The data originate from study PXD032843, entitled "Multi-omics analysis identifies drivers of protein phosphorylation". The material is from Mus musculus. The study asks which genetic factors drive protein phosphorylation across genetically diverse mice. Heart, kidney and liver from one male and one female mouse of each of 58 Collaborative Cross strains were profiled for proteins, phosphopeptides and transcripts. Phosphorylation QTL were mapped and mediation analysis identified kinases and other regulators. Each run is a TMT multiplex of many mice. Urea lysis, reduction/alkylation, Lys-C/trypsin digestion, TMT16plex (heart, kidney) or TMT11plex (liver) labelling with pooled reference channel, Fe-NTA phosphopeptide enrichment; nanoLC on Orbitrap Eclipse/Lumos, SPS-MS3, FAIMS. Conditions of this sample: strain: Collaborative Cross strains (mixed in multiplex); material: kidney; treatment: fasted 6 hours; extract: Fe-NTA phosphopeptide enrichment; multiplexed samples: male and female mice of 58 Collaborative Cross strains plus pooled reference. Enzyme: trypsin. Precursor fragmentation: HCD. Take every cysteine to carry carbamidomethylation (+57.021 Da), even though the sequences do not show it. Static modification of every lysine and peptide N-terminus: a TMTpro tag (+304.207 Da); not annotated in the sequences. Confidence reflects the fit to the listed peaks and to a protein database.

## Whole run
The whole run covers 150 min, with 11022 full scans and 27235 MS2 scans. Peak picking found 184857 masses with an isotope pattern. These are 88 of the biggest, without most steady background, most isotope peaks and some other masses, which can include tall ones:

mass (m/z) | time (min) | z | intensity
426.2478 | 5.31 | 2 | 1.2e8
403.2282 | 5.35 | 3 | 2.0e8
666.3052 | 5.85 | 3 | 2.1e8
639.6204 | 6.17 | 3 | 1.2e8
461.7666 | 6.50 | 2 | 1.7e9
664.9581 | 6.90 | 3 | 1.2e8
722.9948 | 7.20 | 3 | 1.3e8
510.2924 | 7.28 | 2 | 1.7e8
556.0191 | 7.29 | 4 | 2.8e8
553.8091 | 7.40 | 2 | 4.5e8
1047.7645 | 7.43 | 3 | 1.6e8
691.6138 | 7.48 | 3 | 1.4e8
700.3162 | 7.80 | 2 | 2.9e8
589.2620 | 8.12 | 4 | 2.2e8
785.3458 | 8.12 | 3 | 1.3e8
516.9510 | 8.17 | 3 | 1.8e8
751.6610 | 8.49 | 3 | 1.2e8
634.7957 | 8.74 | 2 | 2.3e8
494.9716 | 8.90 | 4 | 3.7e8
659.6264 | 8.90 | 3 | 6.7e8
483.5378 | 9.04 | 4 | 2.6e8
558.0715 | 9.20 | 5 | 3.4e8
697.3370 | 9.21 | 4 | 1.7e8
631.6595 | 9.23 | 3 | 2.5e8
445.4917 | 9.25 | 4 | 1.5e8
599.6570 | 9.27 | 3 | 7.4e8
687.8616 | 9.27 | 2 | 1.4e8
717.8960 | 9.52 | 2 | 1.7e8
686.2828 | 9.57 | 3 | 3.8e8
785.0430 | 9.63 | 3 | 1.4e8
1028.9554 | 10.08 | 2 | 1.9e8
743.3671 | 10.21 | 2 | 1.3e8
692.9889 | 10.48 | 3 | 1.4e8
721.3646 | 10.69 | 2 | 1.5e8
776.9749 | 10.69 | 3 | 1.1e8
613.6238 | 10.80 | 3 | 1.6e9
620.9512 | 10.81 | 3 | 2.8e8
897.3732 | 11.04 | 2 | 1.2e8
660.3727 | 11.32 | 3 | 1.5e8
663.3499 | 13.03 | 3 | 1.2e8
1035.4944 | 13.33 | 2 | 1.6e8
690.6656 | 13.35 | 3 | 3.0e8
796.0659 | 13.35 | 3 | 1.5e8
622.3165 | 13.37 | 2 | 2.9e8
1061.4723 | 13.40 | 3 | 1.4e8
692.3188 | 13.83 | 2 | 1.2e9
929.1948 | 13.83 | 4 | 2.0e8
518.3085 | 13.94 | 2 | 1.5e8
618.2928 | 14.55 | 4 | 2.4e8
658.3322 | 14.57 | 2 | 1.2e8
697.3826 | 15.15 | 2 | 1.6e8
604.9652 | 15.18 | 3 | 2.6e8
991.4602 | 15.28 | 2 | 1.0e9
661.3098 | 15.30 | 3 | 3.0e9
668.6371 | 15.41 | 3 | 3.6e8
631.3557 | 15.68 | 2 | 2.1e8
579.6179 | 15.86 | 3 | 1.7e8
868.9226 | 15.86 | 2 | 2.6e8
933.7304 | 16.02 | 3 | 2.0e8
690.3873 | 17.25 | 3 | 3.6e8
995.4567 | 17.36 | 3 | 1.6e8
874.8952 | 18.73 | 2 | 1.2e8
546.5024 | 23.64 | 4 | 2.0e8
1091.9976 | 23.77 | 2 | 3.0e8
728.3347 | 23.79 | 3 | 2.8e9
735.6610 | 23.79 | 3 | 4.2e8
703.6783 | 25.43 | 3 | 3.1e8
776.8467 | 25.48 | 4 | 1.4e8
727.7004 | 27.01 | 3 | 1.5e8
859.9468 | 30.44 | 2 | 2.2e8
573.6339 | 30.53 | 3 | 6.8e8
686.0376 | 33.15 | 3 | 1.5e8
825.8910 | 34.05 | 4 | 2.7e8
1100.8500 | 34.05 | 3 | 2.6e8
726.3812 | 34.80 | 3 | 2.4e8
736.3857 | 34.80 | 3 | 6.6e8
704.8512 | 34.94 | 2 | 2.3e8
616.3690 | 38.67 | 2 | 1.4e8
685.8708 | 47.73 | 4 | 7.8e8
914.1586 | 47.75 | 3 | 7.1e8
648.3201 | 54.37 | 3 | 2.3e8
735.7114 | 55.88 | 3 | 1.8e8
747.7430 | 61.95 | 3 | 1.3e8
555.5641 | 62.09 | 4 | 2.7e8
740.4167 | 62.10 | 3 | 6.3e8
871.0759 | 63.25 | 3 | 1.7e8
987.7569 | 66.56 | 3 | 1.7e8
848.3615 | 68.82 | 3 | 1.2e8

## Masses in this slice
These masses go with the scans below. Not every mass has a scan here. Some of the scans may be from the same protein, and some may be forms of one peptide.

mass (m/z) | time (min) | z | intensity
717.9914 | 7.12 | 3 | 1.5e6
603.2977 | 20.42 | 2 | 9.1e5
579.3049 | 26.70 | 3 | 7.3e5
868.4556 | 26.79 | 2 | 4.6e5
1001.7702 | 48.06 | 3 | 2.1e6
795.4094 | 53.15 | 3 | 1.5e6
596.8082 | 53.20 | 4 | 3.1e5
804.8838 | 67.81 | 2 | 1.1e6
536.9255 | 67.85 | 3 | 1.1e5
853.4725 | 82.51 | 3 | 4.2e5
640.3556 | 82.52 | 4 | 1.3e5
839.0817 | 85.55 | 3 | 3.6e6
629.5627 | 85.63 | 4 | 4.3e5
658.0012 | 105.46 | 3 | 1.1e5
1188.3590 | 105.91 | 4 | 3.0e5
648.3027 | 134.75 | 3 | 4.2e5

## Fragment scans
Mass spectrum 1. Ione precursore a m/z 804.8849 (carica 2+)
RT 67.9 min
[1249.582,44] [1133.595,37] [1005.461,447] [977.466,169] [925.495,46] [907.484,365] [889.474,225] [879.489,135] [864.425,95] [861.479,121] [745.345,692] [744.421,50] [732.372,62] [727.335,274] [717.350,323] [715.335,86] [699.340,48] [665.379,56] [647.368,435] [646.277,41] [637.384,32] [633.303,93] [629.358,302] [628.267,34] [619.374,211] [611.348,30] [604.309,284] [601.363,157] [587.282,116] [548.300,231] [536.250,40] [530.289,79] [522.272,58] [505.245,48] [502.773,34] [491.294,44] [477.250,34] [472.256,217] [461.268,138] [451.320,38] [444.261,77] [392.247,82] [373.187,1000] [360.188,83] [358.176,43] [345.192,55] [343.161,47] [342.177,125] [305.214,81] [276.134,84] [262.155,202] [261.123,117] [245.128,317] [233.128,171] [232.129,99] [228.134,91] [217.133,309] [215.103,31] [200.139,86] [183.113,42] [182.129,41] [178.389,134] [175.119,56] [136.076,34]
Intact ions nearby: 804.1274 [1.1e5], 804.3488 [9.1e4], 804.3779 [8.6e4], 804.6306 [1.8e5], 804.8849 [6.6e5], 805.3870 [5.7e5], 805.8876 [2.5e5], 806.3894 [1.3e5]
Possible peptides: {"SS(+79.97)SVPYPFQVN": "95%"}
Fragment assignments:
  136.076 Imm-Y
  215.103 y2-NH3
  232.129 y2
  305.214 cleaved tag
  342.177 y3-H2O
  343.161 y3-NH3
  358.176 internal-PYP
  360.188 y3
  373.187 internal-PFQ
  392.247 b1
  461.268 b2-H3PO4
  472.256 internal-PFQV
  505.245 internal-PYPF
  536.250 internal-YPFQ
  548.300 b3-H3PO4
  587.282 y5-NH3
  604.309 y5
  628.267 b3-H2O
  633.303 internal-PYPFQ
  646.277 b3
  647.368 b4-H3PO4
  717.350 a4
  727.335 b4-H2O
  732.372 internal-PYPFQV
  744.421 b5-H3PO4
  745.345 b4
  864.425 y7
  907.484 b6-H3PO4
  977.466 a6
  1005.461 b6
  1249.582 b8

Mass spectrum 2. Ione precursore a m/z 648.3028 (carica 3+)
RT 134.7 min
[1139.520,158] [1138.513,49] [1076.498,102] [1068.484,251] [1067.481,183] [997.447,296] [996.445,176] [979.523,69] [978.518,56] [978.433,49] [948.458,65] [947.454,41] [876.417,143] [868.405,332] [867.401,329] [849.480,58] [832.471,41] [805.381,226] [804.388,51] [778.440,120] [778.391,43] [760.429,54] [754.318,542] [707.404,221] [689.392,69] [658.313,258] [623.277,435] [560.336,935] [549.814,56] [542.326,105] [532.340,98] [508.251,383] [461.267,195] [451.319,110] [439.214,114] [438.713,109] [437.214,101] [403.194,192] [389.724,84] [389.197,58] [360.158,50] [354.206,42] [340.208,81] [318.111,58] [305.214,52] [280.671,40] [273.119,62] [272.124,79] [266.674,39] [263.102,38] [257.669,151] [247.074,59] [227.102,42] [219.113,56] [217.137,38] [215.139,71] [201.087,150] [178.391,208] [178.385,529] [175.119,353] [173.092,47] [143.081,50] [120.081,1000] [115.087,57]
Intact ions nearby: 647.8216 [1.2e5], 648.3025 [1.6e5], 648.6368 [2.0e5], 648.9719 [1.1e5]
Possible peptides: {"SS(+79.97)VFAAEIMDAFDR": "75%", "S(+79.97)SVFAAEIMDAFDR": "25%"}
The fragments leave the site open.
Fragment assignments under the best match:
  115.087 internal-AA-CO
  120.081 Imm-F
  143.081 internal-AA
  173.092 internal-AE-CO
  175.119 y1
  201.087 internal-AE
  219.113 y3++
  247.074 internal-MD
  263.102 internal-FD
  272.124 internal-AAE
  273.119 y2-NH3
  305.214 cleaved tag
  318.111 internal-MDA
  360.158 internal-IMD
  437.214 y3
  461.267 b2-H3PO4
  508.251 y4
  560.336 b3-H3PO4
  623.277 y5
  658.313 b3
  707.404 b4-H3PO4
  754.318 y6
  778.440 b5-H3PO4
  805.381 b4
  849.480 b6-H3PO4
  867.401 y7
  868.405 y7 isotope
  876.417 b5
  947.454 b6
  978.433 y8-H2O
  978.518 b7-H3PO4
  979.523 b7-H3PO4 isotope
  996.445 y8
  1067.481 y9
  1076.498 b7
  1138.513 y10

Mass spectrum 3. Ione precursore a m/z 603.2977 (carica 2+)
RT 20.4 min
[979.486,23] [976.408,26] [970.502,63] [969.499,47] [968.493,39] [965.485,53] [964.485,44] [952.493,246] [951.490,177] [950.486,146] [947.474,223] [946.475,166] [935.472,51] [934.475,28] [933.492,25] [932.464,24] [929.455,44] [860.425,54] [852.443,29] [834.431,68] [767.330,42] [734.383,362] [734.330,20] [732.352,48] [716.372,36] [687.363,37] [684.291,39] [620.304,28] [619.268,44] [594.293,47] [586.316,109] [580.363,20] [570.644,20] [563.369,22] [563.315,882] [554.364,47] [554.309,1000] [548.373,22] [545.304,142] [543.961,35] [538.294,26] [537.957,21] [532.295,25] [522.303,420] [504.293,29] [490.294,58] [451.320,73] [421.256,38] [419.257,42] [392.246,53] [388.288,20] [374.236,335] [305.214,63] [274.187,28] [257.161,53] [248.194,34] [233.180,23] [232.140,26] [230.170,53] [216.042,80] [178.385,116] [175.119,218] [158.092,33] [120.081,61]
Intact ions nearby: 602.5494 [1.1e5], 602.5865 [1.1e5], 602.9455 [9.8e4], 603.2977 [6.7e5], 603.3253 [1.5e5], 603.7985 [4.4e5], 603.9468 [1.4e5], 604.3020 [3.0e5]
Possible peptides: {"S(+79.97)PDTFVR": "99%"}
Fragment assignments:
  120.081 Imm-F
  158.092 y1-NH3
  175.119 y1
  257.161 y2-NH3
  274.187 y2
  305.214 cleaved tag
  421.256 y3
  504.293 y4-H2O
  522.303 y4
  554.309 p-H3PO4++
  586.316 b3-H3PO4
  594.293 p-H2O++
  620.304 y5-NH3
  684.291 b3
  687.363 b4-H3PO4
  716.372 y6-H2O
  734.383 y6
  767.330 b4-H2O
  834.431 b5-H3PO4
  933.492 b6-H3PO4

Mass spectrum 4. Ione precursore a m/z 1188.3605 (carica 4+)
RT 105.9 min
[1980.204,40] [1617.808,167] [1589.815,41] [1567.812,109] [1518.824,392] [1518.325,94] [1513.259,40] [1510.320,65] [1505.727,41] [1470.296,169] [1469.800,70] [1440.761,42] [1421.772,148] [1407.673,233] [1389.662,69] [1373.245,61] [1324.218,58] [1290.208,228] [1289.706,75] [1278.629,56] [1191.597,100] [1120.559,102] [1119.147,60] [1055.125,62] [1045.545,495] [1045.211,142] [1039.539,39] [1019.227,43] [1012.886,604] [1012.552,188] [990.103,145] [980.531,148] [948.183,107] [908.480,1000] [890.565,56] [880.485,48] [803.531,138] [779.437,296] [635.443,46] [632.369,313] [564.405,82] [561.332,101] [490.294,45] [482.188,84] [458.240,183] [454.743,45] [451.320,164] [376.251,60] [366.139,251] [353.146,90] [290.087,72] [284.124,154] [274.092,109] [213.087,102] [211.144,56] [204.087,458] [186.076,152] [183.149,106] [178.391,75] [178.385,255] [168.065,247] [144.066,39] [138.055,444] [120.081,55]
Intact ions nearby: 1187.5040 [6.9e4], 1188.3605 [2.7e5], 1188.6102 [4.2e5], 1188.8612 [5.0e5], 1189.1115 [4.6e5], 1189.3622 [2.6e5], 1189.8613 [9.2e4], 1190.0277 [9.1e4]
Possible peptides: {"ANAAFEPDASEPLPPPPS(+79.97)PEDEEPPRPIVLSTQSPAALK": "98%"}
Fragment assignments:
  120.081 Imm-F
  183.149 internal-PL-CO
  211.144 internal-PL
  213.087 internal-PD
  284.124 internal-PDA
  376.251 b1
  451.320 y1
  490.294 b2
  561.332 b3
  564.405 y2
  632.369 b4
  635.443 y3
  779.437 b5
  803.531 y5
  880.485 a6
  890.565 y6
  908.480 b6
  990.103 y16++
  1045.211 y26+++
  1045.545 y26+++ isotope
  1119.147 y18++
  1120.559 b8
  1191.597 b9
  1278.629 b10
  1289.706 y21++
  1290.208 y21++ isotope
  1324.218 y22-H3PO4++
  1389.662 b11-H2O
  1407.673 b11
  1469.800 y25-H3PO4++
  1470.296 y25-H3PO4++ isotope
  1518.325 y26-H3PO4++
  1589.815 a13
  1617.808 b13

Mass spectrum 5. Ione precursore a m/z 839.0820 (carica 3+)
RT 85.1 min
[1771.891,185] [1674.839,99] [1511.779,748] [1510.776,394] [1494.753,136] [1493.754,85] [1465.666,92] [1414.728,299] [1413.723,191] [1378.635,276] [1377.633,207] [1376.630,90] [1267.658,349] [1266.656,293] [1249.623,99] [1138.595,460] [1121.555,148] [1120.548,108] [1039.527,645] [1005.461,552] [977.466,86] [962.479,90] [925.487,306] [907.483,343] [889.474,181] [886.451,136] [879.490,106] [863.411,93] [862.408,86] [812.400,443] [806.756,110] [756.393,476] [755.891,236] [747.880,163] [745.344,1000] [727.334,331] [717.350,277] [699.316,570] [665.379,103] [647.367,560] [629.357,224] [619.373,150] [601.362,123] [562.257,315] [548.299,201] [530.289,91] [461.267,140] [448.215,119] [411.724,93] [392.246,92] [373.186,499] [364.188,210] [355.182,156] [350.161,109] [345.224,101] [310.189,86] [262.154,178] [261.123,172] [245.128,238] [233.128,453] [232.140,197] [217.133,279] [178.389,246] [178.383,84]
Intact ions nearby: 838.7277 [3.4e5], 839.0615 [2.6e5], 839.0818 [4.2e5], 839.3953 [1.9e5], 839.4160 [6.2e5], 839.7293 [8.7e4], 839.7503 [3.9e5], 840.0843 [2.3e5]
Against scan 1, the neutral mass is about 906.47 Da heavier. Shared peaks include that scan's b1, b4 and b6. Shifted by that mass: scan 1's y2 to 1138.595 (y10 here), y3 to 1266.656 (y11 here), y5 to 1510.776 (y13 here).
Possible peptides: {"SS(+79.97)SVPYPFQVNLLHNSEGR": "85%", "SSS(+79.97)VPYPFQVNLLHNSEGR": "10%", "S(+79.97)SSVPYPFQVNLLHNSEGR": "5%"}
The fragments leave the site open.
Fragment assignments under the best match:
  217.133 internal-PF-CO
  232.140 y2
  233.128 internal-PY-CO
  245.128 internal-PF
  261.123 internal-PY
  350.161 y6++
  373.186 internal-PFQ
  392.246 b1
  448.215 y4
  461.267 b2-H3PO4
  548.299 b3-H3PO4
  562.257 y5
  647.367 b4-H3PO4
  699.316 y6
  717.350 a4
  727.334 b4-H2O
  745.344 b4
  755.891 y13++
  812.400 y7
  907.483 b6-H3PO4
  925.487 y8
  977.466 a6
  1005.461 b6
  1039.527 y9
  1138.595 y10
  1266.656 y11
  1267.658 y11 isotope
  1377.633 b9
  1378.635 b9 isotope
  1413.723 y12
  1414.728 y12 isotope
  1493.754 y13-NH3
  1494.753 y13-NH3 isotope
  1510.776 y13

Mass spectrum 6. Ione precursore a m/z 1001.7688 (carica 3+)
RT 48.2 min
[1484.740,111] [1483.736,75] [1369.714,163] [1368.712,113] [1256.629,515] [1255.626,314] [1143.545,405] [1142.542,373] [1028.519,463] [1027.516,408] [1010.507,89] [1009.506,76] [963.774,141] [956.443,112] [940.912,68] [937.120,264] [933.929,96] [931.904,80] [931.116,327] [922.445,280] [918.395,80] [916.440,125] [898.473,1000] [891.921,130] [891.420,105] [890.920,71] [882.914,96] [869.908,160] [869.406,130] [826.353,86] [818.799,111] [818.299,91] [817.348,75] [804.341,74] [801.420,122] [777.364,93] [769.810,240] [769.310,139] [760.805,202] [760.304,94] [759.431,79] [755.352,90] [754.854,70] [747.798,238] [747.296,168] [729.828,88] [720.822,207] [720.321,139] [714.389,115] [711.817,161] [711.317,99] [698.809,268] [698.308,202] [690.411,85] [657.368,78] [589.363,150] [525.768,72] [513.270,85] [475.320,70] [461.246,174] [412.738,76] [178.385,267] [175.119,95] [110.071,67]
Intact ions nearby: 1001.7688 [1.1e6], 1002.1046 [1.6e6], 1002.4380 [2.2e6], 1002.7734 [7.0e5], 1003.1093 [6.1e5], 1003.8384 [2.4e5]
Possible peptides: {"GLNTS(+79.97)HES(+79.97)DDDILDEPSGPVGTQR": "95%"}
Fragment assignments:
  110.071 Imm-H
  175.119 y1
  461.246 y4
  475.320 b2
  513.270 b7-H3PO4++
  589.363 b3
  657.368 y6
  690.411 b4
  714.389 y7
  759.431 b5-H3PO4
  769.310 b11-H3PO4++
  769.810 b11-H3PO4++ isotope
  801.420 y8
  818.299 b11++
  818.799 b11++ isotope
  898.473 y9
  1009.506 y10-H2O
  1010.507 y10-H2O isotope
  1027.516 y10
  1028.519 y10 isotope
  1142.542 y11
  1143.545 y11 isotope
  1255.626 y12
  1368.712 y13
  1369.714 y13 isotope
  1483.736 y14
  1484.740 y14 isotope

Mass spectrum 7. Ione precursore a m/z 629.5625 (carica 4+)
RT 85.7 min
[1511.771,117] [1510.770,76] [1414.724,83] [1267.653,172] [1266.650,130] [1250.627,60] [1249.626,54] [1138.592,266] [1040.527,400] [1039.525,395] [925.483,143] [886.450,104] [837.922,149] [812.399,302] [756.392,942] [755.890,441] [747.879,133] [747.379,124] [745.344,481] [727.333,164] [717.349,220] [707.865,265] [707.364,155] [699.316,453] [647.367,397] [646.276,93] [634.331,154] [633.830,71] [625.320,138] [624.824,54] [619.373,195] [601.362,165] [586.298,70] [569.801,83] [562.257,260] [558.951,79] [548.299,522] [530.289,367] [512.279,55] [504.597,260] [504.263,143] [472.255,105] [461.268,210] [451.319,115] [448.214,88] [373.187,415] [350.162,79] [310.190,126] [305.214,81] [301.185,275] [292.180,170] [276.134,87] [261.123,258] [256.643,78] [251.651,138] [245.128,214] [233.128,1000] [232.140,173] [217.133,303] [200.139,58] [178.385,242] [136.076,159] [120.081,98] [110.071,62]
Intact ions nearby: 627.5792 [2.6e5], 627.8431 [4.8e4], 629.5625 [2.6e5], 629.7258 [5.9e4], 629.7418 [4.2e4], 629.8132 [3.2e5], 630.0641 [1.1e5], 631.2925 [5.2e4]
Same neutral mass as scan 5, at another charge. The peaks in common include scan 5's y6++, y7, y8, y9, y10, y11, y13 and y13++.
Possible peptides: {"SS(+79.97)SVPYPFQVNLLHNSEGR": "55%", "S(+79.97)SSVPYPFQVNLLHNSEGR": "40%"}
The fragments leave the site open.
Fragment assignments under the best match:
  110.071 Imm-H
  120.081 Imm-F
  136.076 Imm-Y
  217.133 internal-PF-CO
  232.140 y2
  233.128 internal-PY-CO
  245.128 internal-PF
  261.123 internal-PY
  276.134 internal-FQ
  305.214 cleaved tag
  350.162 y6++
  373.187 internal-PFQ
  448.214 y4
  461.268 b2-H3PO4
  472.255 internal-PFQV
  504.263 y13+++
  504.597 y13+++ isotope
  548.299 b3-H3PO4
  562.257 y5
  569.801 y10++
  586.298 internal-PFQVN
  624.824 y11-H2O++
  633.830 y11++
  646.276 b3
  647.367 b4-H3PO4
  699.316 y6
  707.364 y12++
  707.865 y12++ isotope
  717.349 a4
  727.333 b4-H2O
  745.344 b4
  747.379 y13-NH3++
  747.879 y13-NH3++ isotope
  755.890 y13++
  812.399 y7
  925.483 y8
  1039.525 y9
  1040.527 y9 isotope
  1138.592 y10
  1266.650 y11
  1267.653 y11 isotope
  1510.770 y13
  1511.771 y13 isotope

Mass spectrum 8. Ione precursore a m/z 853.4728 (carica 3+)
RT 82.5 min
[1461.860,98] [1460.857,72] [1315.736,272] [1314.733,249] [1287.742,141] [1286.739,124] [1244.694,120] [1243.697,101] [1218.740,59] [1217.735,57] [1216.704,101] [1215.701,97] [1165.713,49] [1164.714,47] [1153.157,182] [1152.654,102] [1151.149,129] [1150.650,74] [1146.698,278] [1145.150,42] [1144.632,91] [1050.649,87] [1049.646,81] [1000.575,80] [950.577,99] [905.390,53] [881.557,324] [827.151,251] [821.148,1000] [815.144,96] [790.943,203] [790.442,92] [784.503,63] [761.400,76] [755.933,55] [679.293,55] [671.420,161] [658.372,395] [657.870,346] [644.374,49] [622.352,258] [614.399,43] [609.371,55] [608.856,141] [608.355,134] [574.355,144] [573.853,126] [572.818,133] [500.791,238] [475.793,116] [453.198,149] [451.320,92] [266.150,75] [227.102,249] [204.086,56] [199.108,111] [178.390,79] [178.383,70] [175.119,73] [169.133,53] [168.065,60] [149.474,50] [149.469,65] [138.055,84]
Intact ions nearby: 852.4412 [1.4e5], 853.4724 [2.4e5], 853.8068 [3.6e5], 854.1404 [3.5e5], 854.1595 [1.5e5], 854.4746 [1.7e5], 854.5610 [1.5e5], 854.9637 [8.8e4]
Possible peptides: {"VREPVDSGVAPVS(+79.97)PLGGGVILR": "99%"}
Fragment assignments:
  175.119 y1
  199.108 internal-EP-CO
  227.102 internal-EP
  475.793 y10-H3PO4++
  500.791 b6++
  572.818 b8++
  573.853 y12-H3PO4++
  574.355 y12-H3PO4++ isotope
  609.371 y13-H3PO4++
  614.399 y6
  622.352 b9++
  657.870 b10++
  658.372 b10++ isotope
  671.420 y7
  755.933 b12++
  784.503 y8
  790.442 b13-H3PO4++
  881.557 y9
  950.577 y10-H3PO4
  1000.575 b6
  1049.646 y11-H3PO4
  1050.649 y11-H3PO4 isotope
  1144.632 b8
  1146.698 y12-H3PO4
  1215.701 a9
  1216.704 a9 isotope
  1217.735 y13-H3PO4
  1218.740 y13-H3PO4 isotope
  1243.697 b9
  1244.694 b9 isotope
  1286.739 a10
  1287.742 a10 isotope
  1314.733 b10
  1315.736 b10 isotope
  1460.857 y16-H3PO4
  1461.860 y16-H3PO4 isotope

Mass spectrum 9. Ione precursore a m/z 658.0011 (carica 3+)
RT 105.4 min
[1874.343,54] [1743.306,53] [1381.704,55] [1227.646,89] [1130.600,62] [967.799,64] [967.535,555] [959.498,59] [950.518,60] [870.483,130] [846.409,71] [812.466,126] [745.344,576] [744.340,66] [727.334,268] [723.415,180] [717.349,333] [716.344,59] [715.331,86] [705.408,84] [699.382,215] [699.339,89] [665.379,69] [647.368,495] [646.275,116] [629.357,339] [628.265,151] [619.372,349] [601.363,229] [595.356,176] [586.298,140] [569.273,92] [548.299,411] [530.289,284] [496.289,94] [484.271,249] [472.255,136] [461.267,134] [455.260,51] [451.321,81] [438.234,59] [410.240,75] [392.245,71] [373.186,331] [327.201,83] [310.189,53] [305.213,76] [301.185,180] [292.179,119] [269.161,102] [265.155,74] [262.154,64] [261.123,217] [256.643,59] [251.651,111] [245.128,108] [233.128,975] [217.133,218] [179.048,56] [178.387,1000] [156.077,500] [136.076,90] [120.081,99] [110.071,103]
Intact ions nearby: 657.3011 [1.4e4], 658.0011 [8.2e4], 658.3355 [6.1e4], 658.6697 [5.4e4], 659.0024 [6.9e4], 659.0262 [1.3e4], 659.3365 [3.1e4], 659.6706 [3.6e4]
Compared with scan 1, this peptide measures about 363.23 Da heavier. Shared peaks include that scan's b1, b3 and b4. Moved by the same mass: scan 1's y2 to 595.356 (y5 here), y3 to 723.415 (y6 here), y5 to 967.535 (y8 here), y7 to 1227.646 (y10 here).
Possible peptides: {"SS(+79.97)SVPYPFQVNLLH": "90%"}
Fragment assignments:
  110.071 Imm-H
  120.081 Imm-F
  136.076 Imm-Y
  156.077 y1
  217.133 internal-PF-CO
  233.128 internal-PY-CO
  245.128 internal-PF
  261.123 internal-PY
  269.161 y2
  305.213 cleaved tag
  327.201 internal-VNL
  373.186 internal-PFQ
  392.245 b1
  455.260 internal-QVNL
  461.267 b2-H3PO4
  472.255 internal-PFQV
  484.271 y8++
  496.289 y4
  548.299 b3-H3PO4
  586.298 internal-PFQVN
  595.356 y5
  628.265 b3-H2O
  646.275 b3
  647.368 b4-H3PO4
  699.382 internal-PFQVNL
  717.349 a4
  723.415 y6
  727.334 b4-H2O
  745.344 b4
  870.483 y7
  950.518 y8-NH3
  967.535 y8
  1130.600 y9
  1227.646 y10

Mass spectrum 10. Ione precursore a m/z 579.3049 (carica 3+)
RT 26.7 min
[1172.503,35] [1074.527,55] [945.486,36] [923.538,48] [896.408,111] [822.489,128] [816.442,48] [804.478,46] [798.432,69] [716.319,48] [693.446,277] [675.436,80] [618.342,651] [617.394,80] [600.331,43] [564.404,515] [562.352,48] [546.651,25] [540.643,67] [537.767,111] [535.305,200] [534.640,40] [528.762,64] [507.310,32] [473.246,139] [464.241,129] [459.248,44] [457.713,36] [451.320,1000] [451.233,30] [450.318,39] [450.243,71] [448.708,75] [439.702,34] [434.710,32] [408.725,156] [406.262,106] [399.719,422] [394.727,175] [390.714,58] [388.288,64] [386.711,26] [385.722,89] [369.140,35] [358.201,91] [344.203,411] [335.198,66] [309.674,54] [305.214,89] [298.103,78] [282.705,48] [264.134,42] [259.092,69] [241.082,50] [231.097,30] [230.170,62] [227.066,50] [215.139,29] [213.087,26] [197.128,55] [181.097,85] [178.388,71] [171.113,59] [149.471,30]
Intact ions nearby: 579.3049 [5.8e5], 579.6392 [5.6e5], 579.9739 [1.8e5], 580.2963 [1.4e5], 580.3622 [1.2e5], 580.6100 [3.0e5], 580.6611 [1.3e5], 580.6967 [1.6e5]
Possible peptides: {"TET(+79.97)PTEELK": "99%"}
Fragment assignments:
  213.087 internal-TE-H2O
  231.097 internal-TE
  241.082 internal-EE-H2O
  259.092 internal-EE
  282.705 y2++
  305.214 cleaved tag
  406.262 b1
  451.320 y1
  507.310 a2
  535.305 b2
  546.651 p-H3PO4+++
  564.404 y2
  618.342 b3-H3PO4
  675.436 y3-H2O
  693.446 y3
  716.319 b3
  804.478 y4-H2O
  816.442 b5-H3PO4
  822.489 y4
  896.408 b5-H2O
  923.538 y5
  945.486 b6-H3PO4
  1074.527 b7-H3PO4
  1172.503 b7

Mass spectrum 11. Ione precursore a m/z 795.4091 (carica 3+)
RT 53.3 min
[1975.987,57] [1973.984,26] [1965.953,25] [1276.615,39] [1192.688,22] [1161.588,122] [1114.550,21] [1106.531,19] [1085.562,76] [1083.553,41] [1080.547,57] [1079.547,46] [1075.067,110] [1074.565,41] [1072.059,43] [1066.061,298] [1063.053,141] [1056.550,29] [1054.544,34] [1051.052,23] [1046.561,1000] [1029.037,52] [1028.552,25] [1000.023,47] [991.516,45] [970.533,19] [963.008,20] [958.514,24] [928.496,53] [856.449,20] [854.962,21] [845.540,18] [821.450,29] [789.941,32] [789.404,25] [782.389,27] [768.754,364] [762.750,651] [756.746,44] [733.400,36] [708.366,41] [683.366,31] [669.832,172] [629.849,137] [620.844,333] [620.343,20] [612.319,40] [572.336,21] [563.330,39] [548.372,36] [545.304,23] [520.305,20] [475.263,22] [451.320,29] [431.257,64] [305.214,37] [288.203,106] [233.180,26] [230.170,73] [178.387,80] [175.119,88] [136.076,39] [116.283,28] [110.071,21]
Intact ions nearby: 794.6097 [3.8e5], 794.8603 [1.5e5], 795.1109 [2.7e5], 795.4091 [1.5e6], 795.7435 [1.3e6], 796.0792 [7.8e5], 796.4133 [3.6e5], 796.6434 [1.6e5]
Possible peptides: {"GS(+79.97)FKDDPQLYQEIR": "99%"}
Fragment assignments:
  136.076 Imm-Y
  175.119 y1
  288.203 y2
  305.214 cleaved tag
  431.257 b2-H3PO4
  475.263 y7++
  545.304 y4
  563.330 b5-H3PO4++
  612.319 b5++
  620.844 b6-H3PO4++
  669.832 b6++
  708.366 y5
  733.400 b8-H3PO4++
  762.750 p-H3PO4+++
  782.389 b8++
  789.404 p-H2O+++
  789.941 b9-H3PO4++
  821.450 y6
  854.962 y11++
  928.496 y12++
  963.008 y13-H3PO4++
  1000.023 b12-H3PO4++
  1028.552 y8-H2O
  1046.561 y8
  1161.588 y9
  1276.615 y10

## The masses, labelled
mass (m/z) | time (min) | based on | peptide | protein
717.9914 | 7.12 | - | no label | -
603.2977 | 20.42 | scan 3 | S(+79.97)PDTFVR | Etfa
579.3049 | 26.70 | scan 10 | TET(+79.97)PTEELK | Nipbl
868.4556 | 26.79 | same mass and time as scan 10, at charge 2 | TET(+79.97)PTEELK | Nipbl
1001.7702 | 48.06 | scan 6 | GLNTS(+79.97)HES(+79.97)DDDILDEPSGPVGTQR | Arhgef16
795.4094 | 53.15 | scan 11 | GS(+79.97)FKDDPQLYQEIR | Arhgef16
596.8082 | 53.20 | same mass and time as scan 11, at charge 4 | GS(+79.97)FKDDPQLYQEIR | Arhgef16
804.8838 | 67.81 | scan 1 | SS(+79.97)SVPYPFQVN | Arhgef16
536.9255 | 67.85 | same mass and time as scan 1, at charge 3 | SS(+79.97)SVPYPFQVN | Arhgef16
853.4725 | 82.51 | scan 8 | VREPVDSGVAPVS(+79.97)PLGGGVILR | Pde4c
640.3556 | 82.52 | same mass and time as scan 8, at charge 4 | VREPVDSGVAPVS(+79.97)PLGGGVILR | Pde4c
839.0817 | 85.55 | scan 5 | SS(+79.97)SVPYPFQVNLLHNSEGR (site uncertain) | Arhgef16
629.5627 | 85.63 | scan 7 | SS(+79.97)SVPYPFQVNLLHNSEGR (site uncertain) | Arhgef16
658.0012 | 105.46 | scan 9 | SS(+79.97)SVPYPFQVNLLH | Arhgef16
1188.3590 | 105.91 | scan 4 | ANAAFEPDASEPLPPPPS(+79.97)PEDEEPPRPIVLSTQSPAALK | Arhgef16
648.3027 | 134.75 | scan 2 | SS(+79.97)VFAAEIMDAFDR (site uncertain) | Bok

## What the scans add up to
- Scans 1, 4, 5, 6, 7, 9 and 11: 6 peptides of Rho guanine nucleotide exchange factor 16 (Arhgef16, Q3U5C8). These scans cover residues 46-84, 211-224, 227-250 and 580-598 of its 713 residues.